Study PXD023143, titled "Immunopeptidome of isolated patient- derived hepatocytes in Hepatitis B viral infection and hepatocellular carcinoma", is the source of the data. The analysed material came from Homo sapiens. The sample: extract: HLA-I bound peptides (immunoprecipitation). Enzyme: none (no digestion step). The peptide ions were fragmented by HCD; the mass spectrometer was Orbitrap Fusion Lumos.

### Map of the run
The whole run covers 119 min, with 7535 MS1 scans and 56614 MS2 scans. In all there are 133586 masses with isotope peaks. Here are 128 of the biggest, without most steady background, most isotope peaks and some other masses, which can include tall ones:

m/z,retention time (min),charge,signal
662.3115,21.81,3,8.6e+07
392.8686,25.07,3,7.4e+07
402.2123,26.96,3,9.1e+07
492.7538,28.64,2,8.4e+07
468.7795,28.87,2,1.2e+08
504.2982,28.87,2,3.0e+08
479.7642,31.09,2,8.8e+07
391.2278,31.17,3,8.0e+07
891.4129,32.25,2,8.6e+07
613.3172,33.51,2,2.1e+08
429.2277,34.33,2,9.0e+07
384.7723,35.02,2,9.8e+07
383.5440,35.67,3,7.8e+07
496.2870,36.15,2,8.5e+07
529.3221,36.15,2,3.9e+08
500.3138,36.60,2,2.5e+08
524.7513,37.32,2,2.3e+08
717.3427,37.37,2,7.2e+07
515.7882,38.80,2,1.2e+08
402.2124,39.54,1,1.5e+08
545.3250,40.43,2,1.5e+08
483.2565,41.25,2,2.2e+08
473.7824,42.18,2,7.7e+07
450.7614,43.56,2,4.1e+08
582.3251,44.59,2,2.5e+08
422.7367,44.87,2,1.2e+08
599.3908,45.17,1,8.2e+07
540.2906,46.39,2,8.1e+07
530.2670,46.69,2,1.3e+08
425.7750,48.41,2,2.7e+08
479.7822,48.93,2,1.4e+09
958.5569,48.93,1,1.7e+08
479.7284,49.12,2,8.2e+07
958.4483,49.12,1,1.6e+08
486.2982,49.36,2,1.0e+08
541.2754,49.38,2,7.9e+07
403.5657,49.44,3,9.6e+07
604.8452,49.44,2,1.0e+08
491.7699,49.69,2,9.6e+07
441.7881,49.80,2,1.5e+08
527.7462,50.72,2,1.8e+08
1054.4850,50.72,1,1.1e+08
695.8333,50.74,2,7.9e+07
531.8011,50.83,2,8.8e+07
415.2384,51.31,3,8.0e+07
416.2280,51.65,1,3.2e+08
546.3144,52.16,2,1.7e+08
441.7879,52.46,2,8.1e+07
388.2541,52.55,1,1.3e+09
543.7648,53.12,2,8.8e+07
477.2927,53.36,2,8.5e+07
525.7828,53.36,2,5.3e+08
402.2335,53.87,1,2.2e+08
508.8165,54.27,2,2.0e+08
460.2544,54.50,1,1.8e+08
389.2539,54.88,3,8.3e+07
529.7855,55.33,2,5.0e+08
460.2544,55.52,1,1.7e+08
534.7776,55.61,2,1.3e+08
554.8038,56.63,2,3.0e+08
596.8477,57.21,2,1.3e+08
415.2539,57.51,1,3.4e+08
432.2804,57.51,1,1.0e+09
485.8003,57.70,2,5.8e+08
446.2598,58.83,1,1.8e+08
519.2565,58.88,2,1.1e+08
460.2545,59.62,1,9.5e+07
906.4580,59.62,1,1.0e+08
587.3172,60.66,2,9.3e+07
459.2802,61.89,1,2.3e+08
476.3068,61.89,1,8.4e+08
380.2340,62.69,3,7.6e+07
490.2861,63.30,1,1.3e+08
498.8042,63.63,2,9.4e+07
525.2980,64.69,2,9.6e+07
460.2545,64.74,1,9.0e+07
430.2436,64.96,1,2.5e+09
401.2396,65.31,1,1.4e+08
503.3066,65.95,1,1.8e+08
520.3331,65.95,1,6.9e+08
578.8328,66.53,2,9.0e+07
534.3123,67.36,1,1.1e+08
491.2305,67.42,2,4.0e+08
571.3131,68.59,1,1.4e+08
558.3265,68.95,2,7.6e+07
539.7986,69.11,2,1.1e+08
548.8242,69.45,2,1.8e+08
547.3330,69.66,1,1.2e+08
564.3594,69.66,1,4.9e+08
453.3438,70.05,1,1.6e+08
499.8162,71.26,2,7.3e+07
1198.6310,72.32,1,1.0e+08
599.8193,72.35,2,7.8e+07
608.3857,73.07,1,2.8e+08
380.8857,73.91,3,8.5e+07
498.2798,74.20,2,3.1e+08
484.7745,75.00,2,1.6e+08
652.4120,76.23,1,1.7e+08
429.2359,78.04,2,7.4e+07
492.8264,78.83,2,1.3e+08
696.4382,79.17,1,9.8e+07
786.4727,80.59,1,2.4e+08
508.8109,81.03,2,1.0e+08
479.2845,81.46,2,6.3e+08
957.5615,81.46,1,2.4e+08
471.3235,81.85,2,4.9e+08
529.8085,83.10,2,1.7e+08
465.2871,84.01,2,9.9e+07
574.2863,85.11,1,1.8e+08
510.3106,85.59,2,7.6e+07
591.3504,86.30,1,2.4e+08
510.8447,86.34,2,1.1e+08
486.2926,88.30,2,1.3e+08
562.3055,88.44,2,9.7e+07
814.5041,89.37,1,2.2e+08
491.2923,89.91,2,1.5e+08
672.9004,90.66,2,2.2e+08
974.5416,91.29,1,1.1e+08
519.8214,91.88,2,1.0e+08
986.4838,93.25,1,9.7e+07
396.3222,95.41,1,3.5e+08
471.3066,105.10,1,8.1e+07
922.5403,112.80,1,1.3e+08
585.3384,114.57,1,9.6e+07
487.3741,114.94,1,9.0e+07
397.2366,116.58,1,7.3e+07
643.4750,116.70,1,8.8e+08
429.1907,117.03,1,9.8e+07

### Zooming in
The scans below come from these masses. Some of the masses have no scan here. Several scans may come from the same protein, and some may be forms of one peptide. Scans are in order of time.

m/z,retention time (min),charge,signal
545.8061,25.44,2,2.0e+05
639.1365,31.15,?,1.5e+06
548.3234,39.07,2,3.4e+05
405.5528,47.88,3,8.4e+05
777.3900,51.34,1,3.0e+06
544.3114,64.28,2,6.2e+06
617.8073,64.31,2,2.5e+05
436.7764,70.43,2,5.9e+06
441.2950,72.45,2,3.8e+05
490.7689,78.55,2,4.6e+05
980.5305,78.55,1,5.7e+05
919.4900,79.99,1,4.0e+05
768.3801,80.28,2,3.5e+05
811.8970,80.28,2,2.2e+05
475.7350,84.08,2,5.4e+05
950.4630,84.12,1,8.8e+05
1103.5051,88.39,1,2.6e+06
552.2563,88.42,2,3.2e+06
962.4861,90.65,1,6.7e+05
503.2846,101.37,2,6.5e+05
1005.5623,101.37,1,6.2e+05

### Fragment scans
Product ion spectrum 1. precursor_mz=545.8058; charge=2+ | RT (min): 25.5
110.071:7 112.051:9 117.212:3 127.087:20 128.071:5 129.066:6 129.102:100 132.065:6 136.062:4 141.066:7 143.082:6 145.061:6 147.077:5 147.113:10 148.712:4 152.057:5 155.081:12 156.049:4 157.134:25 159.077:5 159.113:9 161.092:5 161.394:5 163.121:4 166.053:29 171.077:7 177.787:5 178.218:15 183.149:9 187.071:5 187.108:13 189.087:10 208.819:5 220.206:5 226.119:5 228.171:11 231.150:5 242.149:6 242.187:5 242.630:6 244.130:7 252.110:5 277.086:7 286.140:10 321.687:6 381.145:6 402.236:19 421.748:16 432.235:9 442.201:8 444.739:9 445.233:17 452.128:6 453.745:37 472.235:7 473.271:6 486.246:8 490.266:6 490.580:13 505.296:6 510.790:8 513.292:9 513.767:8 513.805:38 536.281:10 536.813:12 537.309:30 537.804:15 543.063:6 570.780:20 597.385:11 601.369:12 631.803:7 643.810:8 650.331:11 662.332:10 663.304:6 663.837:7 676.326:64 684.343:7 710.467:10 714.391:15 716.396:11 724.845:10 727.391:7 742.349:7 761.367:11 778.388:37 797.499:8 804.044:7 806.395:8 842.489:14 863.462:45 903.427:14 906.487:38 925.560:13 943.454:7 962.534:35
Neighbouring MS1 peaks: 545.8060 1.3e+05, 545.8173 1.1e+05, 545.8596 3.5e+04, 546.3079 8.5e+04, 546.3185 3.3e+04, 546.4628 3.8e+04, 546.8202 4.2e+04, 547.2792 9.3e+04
Peak identities:
- y1+, 166.05
- y3+, 381.15
- y5+, 650.33
- y6+, 778.39
- y7+, 906.49
- y7++, 453.75
- b5+, 597.39
- b6+, 710.47
- b7+, 797.50
- b8+, 925.56
- y2-NH3+, 277.09
- y6-CH4SO+, 714.39
- y6-NH3+, 761.37
- y7-CH4SO+, 842.49
- y7-CH4SO++, 421.75
- y7-H2O++, 444.74
- y7-NH3++, 445.23
- a2+, 157.13
- prec-CH4SO++, 513.81
Top hit: ALKQRISQM[+15.9949]
ID confidence: firm, 99%
From: Phosphoenolpyruvate carboxykinase, cytosolic [GTP] (PCK1, P35558)
Probably mixed in: KVFDAKPSAK, 2+, precursor 545.82. Ions: y1+ 147.11, b2+ 228.17, y4+ 402.24, b4+ 490.27, y6+ 601.37, y7+ 716.40, y8+ 863.46, y9+ 962.53

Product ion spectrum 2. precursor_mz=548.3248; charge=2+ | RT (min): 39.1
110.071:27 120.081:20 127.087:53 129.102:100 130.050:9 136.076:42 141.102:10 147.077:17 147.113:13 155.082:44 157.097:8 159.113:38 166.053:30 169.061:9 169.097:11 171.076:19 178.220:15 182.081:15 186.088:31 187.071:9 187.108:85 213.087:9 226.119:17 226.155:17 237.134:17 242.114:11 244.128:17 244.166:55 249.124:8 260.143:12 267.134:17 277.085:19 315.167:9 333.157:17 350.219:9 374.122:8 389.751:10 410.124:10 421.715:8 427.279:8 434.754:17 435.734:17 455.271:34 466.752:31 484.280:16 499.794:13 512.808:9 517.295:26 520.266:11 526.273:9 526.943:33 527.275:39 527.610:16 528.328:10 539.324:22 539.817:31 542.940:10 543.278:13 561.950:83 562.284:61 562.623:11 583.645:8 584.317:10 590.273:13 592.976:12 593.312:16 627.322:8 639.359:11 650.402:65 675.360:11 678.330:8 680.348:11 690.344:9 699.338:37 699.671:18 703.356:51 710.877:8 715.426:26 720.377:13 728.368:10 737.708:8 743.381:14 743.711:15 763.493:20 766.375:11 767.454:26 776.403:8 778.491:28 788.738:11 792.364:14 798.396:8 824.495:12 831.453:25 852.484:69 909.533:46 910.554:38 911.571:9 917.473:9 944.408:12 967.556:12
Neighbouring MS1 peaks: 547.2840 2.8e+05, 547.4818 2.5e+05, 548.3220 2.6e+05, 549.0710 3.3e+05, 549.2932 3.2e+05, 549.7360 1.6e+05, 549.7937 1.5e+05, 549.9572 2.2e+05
Peak identities:
- y1+, 147.11
- y2+, 244.17
- y6+, 763.49
- y7+, 910.55
- y8++, 512.81
- b2+, 186.09
- b3+, 333.16
- b6+, 715.43
- b7+, 852.48
- y1-H2O+, 129.10
- y2-H2O+, 226.16
- b2-NH3+, 169.06
- a7+, 824.50
- prec-H2O++, 539.32
- prec-NH3++, 539.82
- H immonium, 110.07
- F immonium, 120.08
Top hit: ANFLLRHPK
ID confidence: firm, 99%
From: Bile acid-CoA:amino acid N-acyltransferase (BAAT, Q14032)

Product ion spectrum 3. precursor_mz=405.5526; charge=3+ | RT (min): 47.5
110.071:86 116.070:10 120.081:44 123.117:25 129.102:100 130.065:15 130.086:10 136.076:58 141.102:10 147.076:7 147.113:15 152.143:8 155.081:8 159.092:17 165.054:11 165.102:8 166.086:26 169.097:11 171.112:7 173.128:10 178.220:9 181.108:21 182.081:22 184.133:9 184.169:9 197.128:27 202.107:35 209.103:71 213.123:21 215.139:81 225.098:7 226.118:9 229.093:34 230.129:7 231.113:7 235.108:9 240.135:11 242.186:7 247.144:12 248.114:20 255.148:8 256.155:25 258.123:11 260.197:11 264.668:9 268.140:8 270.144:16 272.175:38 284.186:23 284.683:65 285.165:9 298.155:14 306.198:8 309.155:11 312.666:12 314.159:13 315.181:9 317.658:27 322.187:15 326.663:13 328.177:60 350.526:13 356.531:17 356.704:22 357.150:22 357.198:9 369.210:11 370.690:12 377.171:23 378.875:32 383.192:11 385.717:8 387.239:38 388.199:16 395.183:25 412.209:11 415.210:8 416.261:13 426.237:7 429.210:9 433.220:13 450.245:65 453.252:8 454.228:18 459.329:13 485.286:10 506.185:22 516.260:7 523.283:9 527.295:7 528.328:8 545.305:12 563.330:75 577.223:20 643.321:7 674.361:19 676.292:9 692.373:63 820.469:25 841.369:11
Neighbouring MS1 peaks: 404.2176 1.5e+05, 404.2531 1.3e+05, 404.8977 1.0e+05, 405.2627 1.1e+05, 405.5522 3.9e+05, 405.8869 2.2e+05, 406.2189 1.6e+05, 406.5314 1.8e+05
Peak identities:
- y1+, 166.09
- y2+, 322.19
- y3+, 450.25
- y4+, 563.33
- y5+, 692.37
- y6+, 820.47
- b2+, 209.10
- b3+, 395.18
- b4+, 523.28
- b5++, 326.66
- y3-NH3+, 433.22
- y5-H2O+, 674.36
- b3-H2O+, 377.17
- b5-H2O++, 317.66
- a2+, 181.11
- int. EIQR, 527.30
- H immonium, 110.07
- F immonium, 120.08
- W immonium, 159.09
Top hit: HAWKEIQRF
ID confidence: firm, 99%
From: Bile acid-CoA:amino acid N-acyltransferase (BAAT, Q14032)

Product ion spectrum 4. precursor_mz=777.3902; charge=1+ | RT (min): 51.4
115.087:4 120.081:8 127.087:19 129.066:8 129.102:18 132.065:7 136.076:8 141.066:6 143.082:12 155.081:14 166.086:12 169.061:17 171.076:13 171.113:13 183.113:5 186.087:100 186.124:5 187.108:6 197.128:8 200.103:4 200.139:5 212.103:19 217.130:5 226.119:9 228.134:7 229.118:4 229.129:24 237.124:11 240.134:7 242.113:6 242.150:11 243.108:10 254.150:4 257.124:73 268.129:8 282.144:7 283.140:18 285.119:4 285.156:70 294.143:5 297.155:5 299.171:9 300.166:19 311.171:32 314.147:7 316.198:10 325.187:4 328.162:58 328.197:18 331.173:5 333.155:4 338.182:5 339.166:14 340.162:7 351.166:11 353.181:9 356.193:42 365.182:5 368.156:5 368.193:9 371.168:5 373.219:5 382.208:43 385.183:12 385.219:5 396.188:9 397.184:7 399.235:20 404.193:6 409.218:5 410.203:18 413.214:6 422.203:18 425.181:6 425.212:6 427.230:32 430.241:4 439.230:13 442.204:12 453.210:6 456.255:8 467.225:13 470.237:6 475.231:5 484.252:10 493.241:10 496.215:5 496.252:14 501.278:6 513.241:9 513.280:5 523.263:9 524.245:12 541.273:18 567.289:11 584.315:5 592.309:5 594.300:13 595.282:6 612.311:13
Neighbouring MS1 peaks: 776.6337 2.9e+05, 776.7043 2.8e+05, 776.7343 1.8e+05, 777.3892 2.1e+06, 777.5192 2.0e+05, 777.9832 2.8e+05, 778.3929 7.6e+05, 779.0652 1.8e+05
Peak identities:
- y1+, 166.09
- y2+, 237.12
- y3+, 294.14
- y4+, 351.17
- y5+, 422.20
- y6+, 493.24
- y7+, 592.31
- b2+, 186.09
- b3+, 285.16
- b4+, 356.19
- b5+, 427.23
- b6+, 484.25
- b7+, 541.27
- b8+, 612.31
- y4-H2O+, 333.16
- b4-H2O+, 338.18
- b4-NH3+, 339.17
- b5-H2O+, 409.22
- b5-NH3+, 410.20
- b6-NH3+, 467.23
- b7-H2O+, 523.26
- b7-NH3+, 524.25
- b8-H2O+, 594.30
- b8-NH3+, 595.28
- a4+, 328.20
- a5+, 399.24
- a6+, 456.26
- a7+, 513.28
- a8+, 584.32
- int. AAG, 200.10
- int. VAA, 242.15
- int. AAGG, 257.12
- int. QVA, 299.17
- F immonium, 120.08
Top hit: GQVAAGGAF
ID confidence: firm, 98%
From: Transcription factor Sp3 (SP3, Q02447)

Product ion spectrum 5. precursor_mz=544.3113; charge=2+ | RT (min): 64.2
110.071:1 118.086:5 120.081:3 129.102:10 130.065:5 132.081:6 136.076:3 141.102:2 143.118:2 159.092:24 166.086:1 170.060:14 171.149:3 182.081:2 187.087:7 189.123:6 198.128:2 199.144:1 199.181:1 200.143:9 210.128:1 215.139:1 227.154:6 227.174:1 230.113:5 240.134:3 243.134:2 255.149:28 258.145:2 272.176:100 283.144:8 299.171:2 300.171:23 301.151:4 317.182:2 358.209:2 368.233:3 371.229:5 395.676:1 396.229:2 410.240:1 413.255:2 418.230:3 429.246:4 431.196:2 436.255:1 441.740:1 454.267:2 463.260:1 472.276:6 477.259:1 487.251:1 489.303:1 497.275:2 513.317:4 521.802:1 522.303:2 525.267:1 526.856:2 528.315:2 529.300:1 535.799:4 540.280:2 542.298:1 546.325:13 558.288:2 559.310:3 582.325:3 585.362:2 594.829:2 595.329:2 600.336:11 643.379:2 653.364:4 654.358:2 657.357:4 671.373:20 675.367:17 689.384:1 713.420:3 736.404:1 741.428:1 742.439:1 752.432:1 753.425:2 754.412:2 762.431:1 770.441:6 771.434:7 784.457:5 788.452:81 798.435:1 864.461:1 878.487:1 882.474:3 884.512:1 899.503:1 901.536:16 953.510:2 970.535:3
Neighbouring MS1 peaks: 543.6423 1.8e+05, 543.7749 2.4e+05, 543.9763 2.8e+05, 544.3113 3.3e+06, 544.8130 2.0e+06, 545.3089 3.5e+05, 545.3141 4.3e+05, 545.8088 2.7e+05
Peak identities:
- y1+, 118.09
- y2+, 189.12
- y3+, 317.18
- y4+, 418.23
- y5+, 546.33
- y6+, 675.37
- y7+, 788.45
- y8+, 901.54
- b2+, 300.17
- b3+, 413.26
- b4+, 542.30
- b6+, 771.43
- b7+, 899.50
- b8+, 970.54
- y3-H2O+, 299.17
- y5-H2O+, 528.32
- y5-NH3+, 529.30
- y6-H2O+, 657.36
- y7-H2O+, 770.44
- y8-NH3+, 884.51
- b5-NH3+, 653.36
- b6-H2O+, 753.43
- b6-NH3+, 754.41
- b7-NH3+, 882.47
- b7-NH3++, 441.74
- b8-NH3+, 953.51
- b8-NH3++, 477.26
- a2+, 272.18
- prec-NH3++, 535.80
- int. IL-CO, 199.18
- int. LE-CO, 215.14
- int. IL, 227.17
- int. TQ, 230.11
- int. EK-H2O, 240.13
- int. LE, 243.13
- int. EK, 258.15
- int. TQA, 301.15
- int. KTQ, 358.21
- int. LEK, 371.23
- int. KTQA, 429.25
- int. LEKT, 472.28
- int. EKTQ, 487.25
- W immonium, 159.09
Top hit: WILEKTQAV
ID confidence: firm, 99%
From: Coagulation factor XI (F11, P03951)

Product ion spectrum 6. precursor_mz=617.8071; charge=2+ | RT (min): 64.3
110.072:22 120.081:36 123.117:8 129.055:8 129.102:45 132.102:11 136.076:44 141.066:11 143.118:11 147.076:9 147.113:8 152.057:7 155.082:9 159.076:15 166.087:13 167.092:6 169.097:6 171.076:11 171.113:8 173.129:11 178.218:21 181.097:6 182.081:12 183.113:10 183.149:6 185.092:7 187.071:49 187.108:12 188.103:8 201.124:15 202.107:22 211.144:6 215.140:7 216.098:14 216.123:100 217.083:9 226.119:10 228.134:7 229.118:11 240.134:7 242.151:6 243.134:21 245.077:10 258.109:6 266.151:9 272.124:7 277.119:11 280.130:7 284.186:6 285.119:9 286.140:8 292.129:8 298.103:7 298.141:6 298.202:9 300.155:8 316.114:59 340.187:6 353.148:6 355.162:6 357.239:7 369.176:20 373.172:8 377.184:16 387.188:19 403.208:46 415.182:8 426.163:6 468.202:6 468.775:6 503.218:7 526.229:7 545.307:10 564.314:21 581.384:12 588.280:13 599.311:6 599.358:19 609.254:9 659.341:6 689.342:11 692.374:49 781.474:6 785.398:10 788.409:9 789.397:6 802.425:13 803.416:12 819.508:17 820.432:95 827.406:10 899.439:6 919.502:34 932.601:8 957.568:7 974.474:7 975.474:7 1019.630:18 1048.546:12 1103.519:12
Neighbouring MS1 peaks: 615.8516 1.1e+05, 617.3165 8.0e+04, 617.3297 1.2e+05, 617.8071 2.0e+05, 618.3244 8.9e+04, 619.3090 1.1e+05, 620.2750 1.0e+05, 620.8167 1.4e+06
Peak identities:
- y1+, 132.10
- y4+, 564.31
- y5+, 692.37
- y6+, 820.43
- y7+, 919.50
- y8+, 1048.55
- b2+, 187.07
- b3+, 316.11
- b4+, 415.18
- b7+, 827.41
- b8+, 974.47
- b9+, 1103.52
- y2-H2O+, 243.13
- y6-H2O+, 802.43
- y6-NH3+, 803.42
- b3-H2O+, 298.10
- a2+, 159.08
- a4+, 387.19
- F immonium, 120.08
- b8+ isotope, 975.47
Top hit: ADEVQQRFEL
ID confidence: firm, 99%
From: L-2-hydroxyglutarate dehydrogenase, mitochondrial (L2HGDH, Q9H9P8)

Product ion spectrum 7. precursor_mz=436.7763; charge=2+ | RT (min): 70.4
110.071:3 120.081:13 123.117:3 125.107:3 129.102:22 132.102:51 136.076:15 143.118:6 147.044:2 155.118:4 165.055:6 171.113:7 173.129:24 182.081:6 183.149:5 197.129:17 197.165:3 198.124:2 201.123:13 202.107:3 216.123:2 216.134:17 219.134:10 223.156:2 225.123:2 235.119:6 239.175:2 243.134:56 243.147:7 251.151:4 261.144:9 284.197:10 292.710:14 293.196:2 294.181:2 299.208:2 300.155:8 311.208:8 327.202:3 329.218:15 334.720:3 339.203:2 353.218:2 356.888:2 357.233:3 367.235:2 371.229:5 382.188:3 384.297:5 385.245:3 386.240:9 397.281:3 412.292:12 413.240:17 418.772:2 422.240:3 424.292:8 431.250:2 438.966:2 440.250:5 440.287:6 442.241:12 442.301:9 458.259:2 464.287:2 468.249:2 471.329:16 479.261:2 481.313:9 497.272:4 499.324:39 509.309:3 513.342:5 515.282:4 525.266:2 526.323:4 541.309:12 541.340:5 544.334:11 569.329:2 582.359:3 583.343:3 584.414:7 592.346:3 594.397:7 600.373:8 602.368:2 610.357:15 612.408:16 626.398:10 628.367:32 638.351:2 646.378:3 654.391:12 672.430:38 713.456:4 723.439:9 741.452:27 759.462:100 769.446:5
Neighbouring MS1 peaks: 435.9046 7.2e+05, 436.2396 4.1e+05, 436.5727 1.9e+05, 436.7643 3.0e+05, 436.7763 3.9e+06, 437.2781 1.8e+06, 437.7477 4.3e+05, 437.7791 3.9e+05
Peak identities:
- y1+, 132.10
- y2+, 261.14
- y4+, 431.25
- y5+, 544.33
- y6+, 672.43
- y7+, 759.46
- b2+, 201.12
- b3+, 329.22
- b4+, 442.30
- b5+, 499.32
- b6+, 612.41
- b7+, 741.45
- b7++, 371.23
- y2-H2O+, 243.13
- y4-H2O+, 413.24
- y5-H2O+, 526.32
- b3-H2O+, 311.21
- b4-H2O+, 424.29
- b5-H2O+, 481.31
- b6-H2O+, 594.40
- b7-H2O+, 723.44
- a2+, 173.13
- a5+, 471.33
- a6+, 584.41
- a7+, 713.46
- int. IG-CO, 143.12
- int. IG, 171.11
- int. SK-H2O, 198.12
- int. SK, 216.13
- int. IGI, 284.20
- int. KIG, 299.21
- int. GIE, 300.16
- int. SKIG, 386.24
- int. KIGI, 412.29
Top hit: LSKIGIEL
ID confidence: good, 90%
Could also be: LSKLGLEL [speculative, 10%]
These differ only by I and L, which have the same mass.
From: Phosphoenolpyruvate carboxykinase, cytosolic [GTP] (PCK1, P35558) (or a close relative)

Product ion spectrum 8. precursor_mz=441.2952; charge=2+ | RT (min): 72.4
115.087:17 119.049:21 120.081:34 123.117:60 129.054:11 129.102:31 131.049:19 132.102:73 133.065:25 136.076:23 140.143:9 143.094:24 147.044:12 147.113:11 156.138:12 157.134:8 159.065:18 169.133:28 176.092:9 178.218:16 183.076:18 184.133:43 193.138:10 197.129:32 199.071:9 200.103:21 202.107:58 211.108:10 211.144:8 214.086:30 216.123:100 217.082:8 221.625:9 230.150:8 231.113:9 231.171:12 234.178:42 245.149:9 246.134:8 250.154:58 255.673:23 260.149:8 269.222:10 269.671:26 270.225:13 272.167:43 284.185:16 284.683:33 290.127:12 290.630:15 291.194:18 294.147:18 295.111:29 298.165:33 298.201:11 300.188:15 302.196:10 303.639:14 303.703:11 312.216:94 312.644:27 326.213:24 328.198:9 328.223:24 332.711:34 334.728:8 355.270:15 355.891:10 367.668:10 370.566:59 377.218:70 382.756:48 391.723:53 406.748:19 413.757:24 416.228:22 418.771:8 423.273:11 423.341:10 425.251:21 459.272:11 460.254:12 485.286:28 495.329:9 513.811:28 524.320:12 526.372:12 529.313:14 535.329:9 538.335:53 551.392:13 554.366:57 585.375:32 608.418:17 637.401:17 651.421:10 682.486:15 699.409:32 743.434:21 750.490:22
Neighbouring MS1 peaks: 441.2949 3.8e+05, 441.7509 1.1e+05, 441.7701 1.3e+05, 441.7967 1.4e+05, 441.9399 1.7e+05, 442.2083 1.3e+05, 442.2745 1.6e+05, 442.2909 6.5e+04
Peak identities:
- y1+, 132.10
- y2+, 231.17
- y3+, 328.22
- y6+, 682.49
- b2+, 200.10
- b3+, 328.20
- b5+, 554.37
- b6+, 651.42
- b6++, 326.21
- b7+, 750.49
- b2-NH3+, 183.08
- b4-H2O+, 423.27
- a5+, 526.37
Top hit: AQKILPVL
ID confidence: fair, 70%
From: N-terminal kinase-like protein (SCYL1, Q96KG9), if the peptide is right

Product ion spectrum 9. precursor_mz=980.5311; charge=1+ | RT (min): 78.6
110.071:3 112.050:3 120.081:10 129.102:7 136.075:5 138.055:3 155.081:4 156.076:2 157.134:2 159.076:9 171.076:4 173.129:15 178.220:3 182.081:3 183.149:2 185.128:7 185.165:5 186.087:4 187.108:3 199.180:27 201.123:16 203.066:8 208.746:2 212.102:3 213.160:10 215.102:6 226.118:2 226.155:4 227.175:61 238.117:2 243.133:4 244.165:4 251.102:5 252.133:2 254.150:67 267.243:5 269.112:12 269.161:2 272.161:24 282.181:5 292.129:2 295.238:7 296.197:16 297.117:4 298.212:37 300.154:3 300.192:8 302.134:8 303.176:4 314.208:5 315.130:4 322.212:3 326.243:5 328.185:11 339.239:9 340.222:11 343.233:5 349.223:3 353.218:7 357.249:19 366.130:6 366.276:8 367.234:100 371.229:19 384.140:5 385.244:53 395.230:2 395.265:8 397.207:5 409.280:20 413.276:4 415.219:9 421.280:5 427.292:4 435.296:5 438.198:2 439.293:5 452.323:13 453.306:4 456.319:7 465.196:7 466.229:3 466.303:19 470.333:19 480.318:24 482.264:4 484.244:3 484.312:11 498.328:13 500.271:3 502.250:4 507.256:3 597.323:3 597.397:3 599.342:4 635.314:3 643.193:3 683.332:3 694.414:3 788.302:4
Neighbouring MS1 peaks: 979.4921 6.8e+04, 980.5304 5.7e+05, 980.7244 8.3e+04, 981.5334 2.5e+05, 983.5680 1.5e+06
Peak identities:
- y1+, 182.08
- y2+, 269.11
- y3+, 384.14
- b2+, 227.18
- b3+, 298.21
- b4+, 385.24
- b5+, 498.33
- b6+, 597.40
- y2-H2O+, 251.10
- y3-H2O+, 366.13
- y4-H2O+, 465.20
- b4-H2O+, 367.23
- b5-H2O+, 480.32
- b7-H2O+, 694.41
- a2+, 199.18
- a4+, 357.25
- a5+, 470.33
- int. LAS-H2O, 254.15
- int. LAS, 272.16
- int. SIV-H2O, 282.18
- int. SIV, 300.19
- int. VDS, 302.13
- int. IVD, 328.19
- int. ASIV, 371.23
- int. SIVD, 415.22
- Y immonium, 136.08
Top hit: ILASIVDSY
ID confidence: firm, 99%
From: Eukaryotic translation initiation factor 3 subunit F (EIF3F, O00303)

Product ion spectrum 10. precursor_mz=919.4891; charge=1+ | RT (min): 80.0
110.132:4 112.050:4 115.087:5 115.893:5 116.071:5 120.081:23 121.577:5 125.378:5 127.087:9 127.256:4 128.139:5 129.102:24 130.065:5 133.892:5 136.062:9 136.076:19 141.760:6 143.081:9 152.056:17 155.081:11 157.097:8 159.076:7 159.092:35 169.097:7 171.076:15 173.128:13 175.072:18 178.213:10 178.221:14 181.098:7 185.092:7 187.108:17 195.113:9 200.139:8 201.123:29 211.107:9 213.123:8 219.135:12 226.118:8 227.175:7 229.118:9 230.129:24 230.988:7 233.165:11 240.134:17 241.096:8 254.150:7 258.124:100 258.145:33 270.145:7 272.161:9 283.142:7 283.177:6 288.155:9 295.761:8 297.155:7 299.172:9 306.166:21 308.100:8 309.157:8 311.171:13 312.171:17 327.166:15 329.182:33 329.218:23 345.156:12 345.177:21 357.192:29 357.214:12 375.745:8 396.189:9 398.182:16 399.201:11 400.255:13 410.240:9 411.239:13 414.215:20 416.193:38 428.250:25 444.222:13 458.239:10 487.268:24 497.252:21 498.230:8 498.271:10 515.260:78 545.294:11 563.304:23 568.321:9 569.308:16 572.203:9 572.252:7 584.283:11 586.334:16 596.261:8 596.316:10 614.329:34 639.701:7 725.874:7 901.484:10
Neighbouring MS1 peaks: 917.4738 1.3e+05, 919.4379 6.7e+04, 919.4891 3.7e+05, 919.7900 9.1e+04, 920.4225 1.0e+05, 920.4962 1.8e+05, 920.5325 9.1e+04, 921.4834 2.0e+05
Peak identities:
- y2+, 219.14
- y3+, 306.17
- y6+, 563.30
- b2+, 258.12
- b3+, 357.19
- b4+, 458.24
- b5+, 515.26
- b6+, 614.33
- y2-H2O+, 201.12
- y3-H2O+, 288.16
- y6-H2O+, 545.29
- b5-H2O+, 497.25
- b6-H2O+, 596.32
- a2+, 230.13
- a5+, 487.27
- a6+, 586.33
- prec-H2O+, 901.48
- int. VTG-H2O, 240.13
- int. AVT-H2O, 254.15
- int. VTG, 258.15
- int. AVT, 272.16
- int. AVTG, 329.18
- int. TGVS, 345.18
- int. VTGV, 357.21
- W immonium, 159.09
Top hit: WAVTGVSSL
ID confidence: firm, 99%
From: N-terminal kinase-like protein (SCYL1, Q96KG9)

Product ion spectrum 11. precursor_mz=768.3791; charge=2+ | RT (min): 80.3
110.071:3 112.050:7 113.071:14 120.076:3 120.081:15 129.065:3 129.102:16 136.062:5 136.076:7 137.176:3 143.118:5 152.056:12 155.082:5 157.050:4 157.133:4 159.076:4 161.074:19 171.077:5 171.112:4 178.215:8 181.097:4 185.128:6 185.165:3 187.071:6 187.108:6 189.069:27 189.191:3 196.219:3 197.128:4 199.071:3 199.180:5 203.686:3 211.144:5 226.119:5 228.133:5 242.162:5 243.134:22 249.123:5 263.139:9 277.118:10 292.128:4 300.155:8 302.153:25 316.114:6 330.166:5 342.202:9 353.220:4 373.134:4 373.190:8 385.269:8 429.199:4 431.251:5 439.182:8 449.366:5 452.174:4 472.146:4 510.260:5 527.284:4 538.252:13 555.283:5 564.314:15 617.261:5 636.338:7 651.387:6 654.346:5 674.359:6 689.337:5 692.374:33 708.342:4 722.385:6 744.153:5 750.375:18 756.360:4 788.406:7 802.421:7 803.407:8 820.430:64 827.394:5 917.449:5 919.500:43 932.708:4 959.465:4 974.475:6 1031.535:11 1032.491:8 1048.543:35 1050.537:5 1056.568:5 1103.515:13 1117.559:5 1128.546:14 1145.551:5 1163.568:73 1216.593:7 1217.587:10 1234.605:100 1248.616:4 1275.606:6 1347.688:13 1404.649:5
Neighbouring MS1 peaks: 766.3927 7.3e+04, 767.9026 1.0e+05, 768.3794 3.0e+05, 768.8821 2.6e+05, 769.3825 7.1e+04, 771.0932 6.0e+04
Relative to scan 6, this peptide measures about 301.14 Da heavier. Shared peaks include that scan's y4+, y5+, y6+, y7+ and y8+. Moved by the same mass: scan 6's b3+ to 617.26 (b6+ here), b7+ to 1128.55 (b10+ here), b8+ to 1275.61 (b11+ here), b9+ to 1404.65 (b12+ here).
Peak identities:
- y4+, 564.31
- y5+, 692.37
- y6+, 820.43
- y7+, 919.50
- y8+, 1048.54
- y9+, 1163.57
- y10+, 1234.61
- y11+, 1347.69
- b2+, 189.07
- b3+, 302.15
- b4+, 373.19
- b6+, 617.26
- b10+, 1128.55
- b11+, 1275.61
- b12+, 1404.65
- y2-H2O+, 243.13
- y6-H2O+, 802.42
- y6-NH3+, 803.41
- y9-H2O+, 1145.55
- y10-H2O+, 1216.59
- y10-NH3+, 1217.59
- a2+, 161.07
- int. IA-CO, 157.13
- int. AD-CO, 159.08
- int. IA, 185.13
- int. AD, 187.07
- int. VQ, 228.13
- int. FE-CO, 249.12
- int. FE, 277.12
- int. IAD, 300.16
- int. ADE, 316.11
- int. IADE, 429.20
- F immonium, 120.08
Top hit: GMIADEVQQRFEL
ID confidence: firm, 99%
From: L-2-hydroxyglutarate dehydrogenase, mitochondrial (L2HGDH, Q9H9P8)

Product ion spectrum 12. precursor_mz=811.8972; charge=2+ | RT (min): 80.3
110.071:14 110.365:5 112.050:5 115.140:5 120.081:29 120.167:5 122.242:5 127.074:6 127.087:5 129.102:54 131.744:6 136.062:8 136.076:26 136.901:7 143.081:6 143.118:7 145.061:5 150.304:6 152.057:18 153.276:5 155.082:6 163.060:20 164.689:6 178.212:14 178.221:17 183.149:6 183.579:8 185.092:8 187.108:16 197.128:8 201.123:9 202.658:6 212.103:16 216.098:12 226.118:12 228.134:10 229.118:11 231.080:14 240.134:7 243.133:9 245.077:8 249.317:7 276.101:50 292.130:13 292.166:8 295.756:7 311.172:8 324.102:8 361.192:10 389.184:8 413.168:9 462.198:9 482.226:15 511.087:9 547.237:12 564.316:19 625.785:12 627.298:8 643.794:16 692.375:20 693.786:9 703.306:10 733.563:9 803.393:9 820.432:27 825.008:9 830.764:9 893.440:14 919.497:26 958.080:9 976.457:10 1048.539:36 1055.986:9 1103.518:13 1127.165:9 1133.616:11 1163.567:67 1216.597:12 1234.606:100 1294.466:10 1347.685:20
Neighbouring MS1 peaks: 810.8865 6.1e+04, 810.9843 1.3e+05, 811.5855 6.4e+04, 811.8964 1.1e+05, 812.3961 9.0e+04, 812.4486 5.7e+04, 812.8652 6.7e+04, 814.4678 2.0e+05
Against scan 11, the neutral mass is about 87.04 Da heavier. The peaks in common include that scan's y4+, y5+, y6+, y7+, y8+, y9+, y10+ and y11+. Shifted by that mass: that scan's b2+ to 276.10 (b3+ here), b3+ to 389.18 (b4+ here).
Peak identities:
- y4+, 564.32
- y5+, 692.38
- y6+, 820.43
- y7+, 919.50
- y8+, 1048.54
- y9+, 1163.57
- y10+, 1234.61
- y11+, 1347.69
- b2+, 145.06
- b3+, 276.10
- b4+, 389.18
- y2-H2O+, 243.13
- y10-H2O+, 1216.60
- a4+, 361.19
- F immonium, 120.08
Top hit: SGMIADEVQQRFEL
ID confidence: firm, 99%
From: L-2-hydroxyglutarate dehydrogenase, mitochondrial (L2HGDH, Q9H9P8)

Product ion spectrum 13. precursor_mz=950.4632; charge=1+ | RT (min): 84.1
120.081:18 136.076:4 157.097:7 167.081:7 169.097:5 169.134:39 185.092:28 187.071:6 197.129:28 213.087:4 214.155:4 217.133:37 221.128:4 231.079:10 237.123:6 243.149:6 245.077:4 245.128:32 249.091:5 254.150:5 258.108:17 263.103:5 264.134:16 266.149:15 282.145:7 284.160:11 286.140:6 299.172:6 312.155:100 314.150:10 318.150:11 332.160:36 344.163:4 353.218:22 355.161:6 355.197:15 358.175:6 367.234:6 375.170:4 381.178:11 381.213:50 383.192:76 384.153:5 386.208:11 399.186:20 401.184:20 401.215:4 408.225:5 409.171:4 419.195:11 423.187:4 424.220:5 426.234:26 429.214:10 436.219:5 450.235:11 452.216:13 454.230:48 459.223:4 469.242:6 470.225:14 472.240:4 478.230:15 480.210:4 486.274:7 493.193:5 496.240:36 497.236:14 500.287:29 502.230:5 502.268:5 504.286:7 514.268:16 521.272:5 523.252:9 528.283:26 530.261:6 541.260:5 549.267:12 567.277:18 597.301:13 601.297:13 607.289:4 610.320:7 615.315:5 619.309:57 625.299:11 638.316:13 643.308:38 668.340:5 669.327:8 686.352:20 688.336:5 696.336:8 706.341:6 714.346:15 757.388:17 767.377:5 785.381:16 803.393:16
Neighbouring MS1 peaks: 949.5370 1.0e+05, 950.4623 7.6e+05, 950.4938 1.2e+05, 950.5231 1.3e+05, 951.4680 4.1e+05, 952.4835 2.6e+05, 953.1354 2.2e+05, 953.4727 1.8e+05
Peak identities:
- y2+, 237.12
- y4+, 423.19
- y6+, 619.31
- y7+, 706.34
- y8+, 803.39
- b2+, 245.13
- b3+, 332.16
- b4+, 429.21
- b5+, 528.28
- b6+, 643.31
- b7+, 714.35
- b8+, 785.38
- y6-H2O+, 601.30
- y7-H2O+, 688.34
- b6-H2O+, 625.30
- b7-H2O+, 696.34
- b8-H2O+, 767.38
- a2+, 217.13
- a4+, 401.22
- a5+, 500.29
- a6+, 615.32
- a7+, 686.35
- a8+, 757.39
- int. DAA, 258.11
- int. PSP-H2O, 264.13
- int. SPV-H2O, 266.15
- int. PSP, 282.15
- int. SPV, 284.16
- int. VDA, 286.14
- int. PVD, 312.16
- int. PSPV, 381.21
- int. PVDA, 383.19
- int. SPVD, 399.19
- int. PVDAA, 454.23
- int. PSPVD, 496.24
- int. PSPVDA, 567.28
- F immonium, 120.08
Top hit: FPSPVDAAF
ID confidence: firm, 99%
From: Hemopexin (HPX, P02790)

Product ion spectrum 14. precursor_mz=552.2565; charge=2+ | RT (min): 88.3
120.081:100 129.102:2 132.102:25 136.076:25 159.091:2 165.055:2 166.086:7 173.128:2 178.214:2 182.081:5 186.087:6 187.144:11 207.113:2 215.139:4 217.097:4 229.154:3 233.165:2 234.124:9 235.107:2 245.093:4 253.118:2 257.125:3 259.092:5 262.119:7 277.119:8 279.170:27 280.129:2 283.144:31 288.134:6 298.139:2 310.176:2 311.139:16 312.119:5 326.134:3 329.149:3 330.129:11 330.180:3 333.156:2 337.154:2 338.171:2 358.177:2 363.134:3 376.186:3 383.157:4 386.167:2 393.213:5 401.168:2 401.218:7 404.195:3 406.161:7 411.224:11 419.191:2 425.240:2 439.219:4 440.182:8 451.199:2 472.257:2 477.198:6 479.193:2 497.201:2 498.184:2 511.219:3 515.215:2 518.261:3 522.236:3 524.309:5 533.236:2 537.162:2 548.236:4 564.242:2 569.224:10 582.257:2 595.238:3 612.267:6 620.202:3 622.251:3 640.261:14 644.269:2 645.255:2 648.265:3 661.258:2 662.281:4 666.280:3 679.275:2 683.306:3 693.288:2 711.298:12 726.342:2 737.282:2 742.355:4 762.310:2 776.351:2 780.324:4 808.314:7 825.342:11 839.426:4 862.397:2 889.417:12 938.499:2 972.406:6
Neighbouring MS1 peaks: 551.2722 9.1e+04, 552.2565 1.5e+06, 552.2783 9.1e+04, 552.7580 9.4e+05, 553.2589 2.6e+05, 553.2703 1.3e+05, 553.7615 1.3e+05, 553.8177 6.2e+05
Peak identities:
- y1+, 132.10
- y2+, 279.17
- y3+, 393.21
- b2+, 311.14
- b3+, 440.18
- b4+, 569.22
- b5+, 640.26
- b6+, 711.30
- b7+, 825.34
- b8+, 972.41
- y3-NH3+, 376.19
- y5-NH3+, 518.26
- y7-NH3+, 776.35
- b5-H2O+, 622.25
- b6-H2O+, 693.29
- b7-NH3+, 808.31
- a2+, 283.14
- a5+, 612.27
- a6+, 683.31
- int. AN, 186.09
- int. NF-CO, 234.12
- int. AAN, 257.13
- int. EE, 259.09
- int. NF, 262.12
- int. FE, 277.12
- int. EEA-H2O, 312.12
- int. EEA, 330.13
- int. ANF, 333.16
- int. EAAN, 386.17
- int. EEAA, 401.17
- int. AANF, 404.20
- int. FEE, 406.16
- int. FEEA, 477.20
- F immonium, 120.08
- Y immonium, 136.08
Top hit: YFEEAANFL
ID confidence: firm, 99%
From: Bile acid-CoA:amino acid N-acyltransferase (BAAT, Q14032)

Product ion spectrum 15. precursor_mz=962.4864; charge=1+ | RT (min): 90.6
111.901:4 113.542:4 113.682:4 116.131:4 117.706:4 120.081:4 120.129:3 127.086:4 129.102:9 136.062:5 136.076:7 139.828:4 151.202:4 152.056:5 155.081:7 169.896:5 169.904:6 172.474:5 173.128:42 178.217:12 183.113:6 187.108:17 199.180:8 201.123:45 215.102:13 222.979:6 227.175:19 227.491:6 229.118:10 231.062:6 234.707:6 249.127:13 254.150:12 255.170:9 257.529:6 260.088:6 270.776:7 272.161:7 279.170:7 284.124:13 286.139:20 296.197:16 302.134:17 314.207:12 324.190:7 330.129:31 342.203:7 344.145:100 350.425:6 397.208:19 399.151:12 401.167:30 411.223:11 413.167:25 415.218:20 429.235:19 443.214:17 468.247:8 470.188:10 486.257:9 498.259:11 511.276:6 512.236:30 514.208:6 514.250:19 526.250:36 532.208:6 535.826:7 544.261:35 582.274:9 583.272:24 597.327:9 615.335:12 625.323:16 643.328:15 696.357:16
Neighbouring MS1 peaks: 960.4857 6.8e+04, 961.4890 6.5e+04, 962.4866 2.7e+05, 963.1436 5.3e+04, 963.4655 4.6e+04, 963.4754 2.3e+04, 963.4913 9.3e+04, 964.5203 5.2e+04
Peak identities:
- y2+, 249.13
- b2+, 201.12
- b3+, 314.21
- b4+, 429.24
- b5+, 544.26
- b6+, 643.33
- b4-H2O+, 411.22
- b5-H2O+, 526.25
- b6-H2O+, 625.32
- b7-H2O+, 696.36
- a2+, 173.13
- a6+, 615.34
- int. DVA, 286.14
- int. DDV, 330.13
- int. ILD, 342.20
- int. LDD, 344.15
- int. DDVA, 401.17
- int. LDDV, 443.21
Top hit: SILDDVAMV
ID confidence: firm, 99%
From: RNA-binding protein 25 (RBM25, P49756)

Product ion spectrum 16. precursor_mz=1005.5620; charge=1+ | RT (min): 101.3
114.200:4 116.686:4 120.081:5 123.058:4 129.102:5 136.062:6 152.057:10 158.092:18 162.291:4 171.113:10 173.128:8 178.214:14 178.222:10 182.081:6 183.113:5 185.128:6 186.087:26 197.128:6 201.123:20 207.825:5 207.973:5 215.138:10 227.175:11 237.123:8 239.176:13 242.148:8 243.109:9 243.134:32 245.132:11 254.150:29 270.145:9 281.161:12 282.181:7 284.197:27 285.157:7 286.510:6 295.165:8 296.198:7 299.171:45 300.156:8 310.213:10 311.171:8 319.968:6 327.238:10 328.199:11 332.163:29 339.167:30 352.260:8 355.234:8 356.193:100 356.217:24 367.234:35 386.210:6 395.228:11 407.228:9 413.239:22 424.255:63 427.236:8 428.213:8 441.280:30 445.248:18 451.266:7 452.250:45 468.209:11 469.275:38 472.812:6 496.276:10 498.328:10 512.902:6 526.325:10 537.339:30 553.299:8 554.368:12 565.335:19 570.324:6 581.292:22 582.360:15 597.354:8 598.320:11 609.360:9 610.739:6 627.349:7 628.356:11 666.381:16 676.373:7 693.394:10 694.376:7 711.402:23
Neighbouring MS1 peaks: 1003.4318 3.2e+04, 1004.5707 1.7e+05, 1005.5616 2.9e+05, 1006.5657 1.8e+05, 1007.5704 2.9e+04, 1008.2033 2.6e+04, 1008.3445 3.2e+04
Peak identities:
- y1+, 182.08
- y2+, 295.17
- b2+, 186.09
- b3+, 299.17
- b4+, 356.19
- b5+, 469.28
- b6+, 582.36
- b7+, 711.40
- b4-NH3+, 339.17
- b5-H2O+, 451.27
- b5-NH3+, 452.25
- b6-NH3+, 565.34
- b7-H2O+, 693.39
- b7-NH3+, 694.38
- a2+, 158.09
- a4+, 328.20
- a5+, 441.28
- a6+, 554.37
- int. ALG, 242.15
- int. LGL, 284.20
- int. ALGL, 355.23
- int. LLE, 356.22
- int. GLLE, 413.24
Top hit: NALGLLELY
ID confidence: firm, 99%
From: Bile acid-CoA:amino acid N-acyltransferase (BAAT, Q14032)

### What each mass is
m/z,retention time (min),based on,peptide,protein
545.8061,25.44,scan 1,ALKQRISQM[+15.9949],PCK1
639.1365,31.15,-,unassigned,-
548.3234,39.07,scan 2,ANFLLRHPK,BAAT
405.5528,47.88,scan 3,HAWKEIQRF,BAAT
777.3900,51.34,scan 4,GQVAAGGAF,SP3
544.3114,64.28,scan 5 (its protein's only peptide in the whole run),WILEKTQAV,F11 (rests on one peptide)
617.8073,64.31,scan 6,ADEVQQRFEL,L2HGDH
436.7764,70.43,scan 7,LSKIGIEL,PCK1 (or a close relative)
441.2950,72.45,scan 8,AQKILPVL (uncertain),"SCYL1, if the peptide is right"
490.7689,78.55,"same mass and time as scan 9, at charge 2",ILASIVDSY,EIF3F
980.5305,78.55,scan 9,ILASIVDSY,EIF3F
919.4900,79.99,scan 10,WAVTGVSSL,SCYL1
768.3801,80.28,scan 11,GMIADEVQQRFEL,L2HGDH
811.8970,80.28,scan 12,SGMIADEVQQRFEL,L2HGDH
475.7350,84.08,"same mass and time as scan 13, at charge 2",FPSPVDAAF,HPX
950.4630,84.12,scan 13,FPSPVDAAF,HPX
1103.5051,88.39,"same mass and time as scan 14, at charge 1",YFEEAANFL,BAAT
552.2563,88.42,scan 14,YFEEAANFL,BAAT
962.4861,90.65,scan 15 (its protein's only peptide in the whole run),SILDDVAMV,RBM25 (rests on one peptide)
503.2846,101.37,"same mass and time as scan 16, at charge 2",NALGLLELY,BAAT
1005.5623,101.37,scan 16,NALGLLELY,BAAT

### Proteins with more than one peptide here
- Scans 1 and 7: 2 peptides of Phosphoenolpyruvate carboxykinase, cytosolic [GTP] (PCK1, P35558). These scans cover residues 153-160 and 614-622 of its 622 residues. 1 of the peptides could also come from a close relative.
- Scans 2, 3, 14 and 16: 4 peptides of Bile acid-CoA:amino acid N-acyltransferase (BAAT, Q14032). These scans cover residues 210-223, 288-296 and 397-405 of its 418 residues.
- Scans 6, 11 and 12: 3 peptides of L-2-hydroxyglutarate dehydrogenase, mitochondrial (L2HGDH, Q9H9P8). These scans cover residues 450-463 of its 463 residues.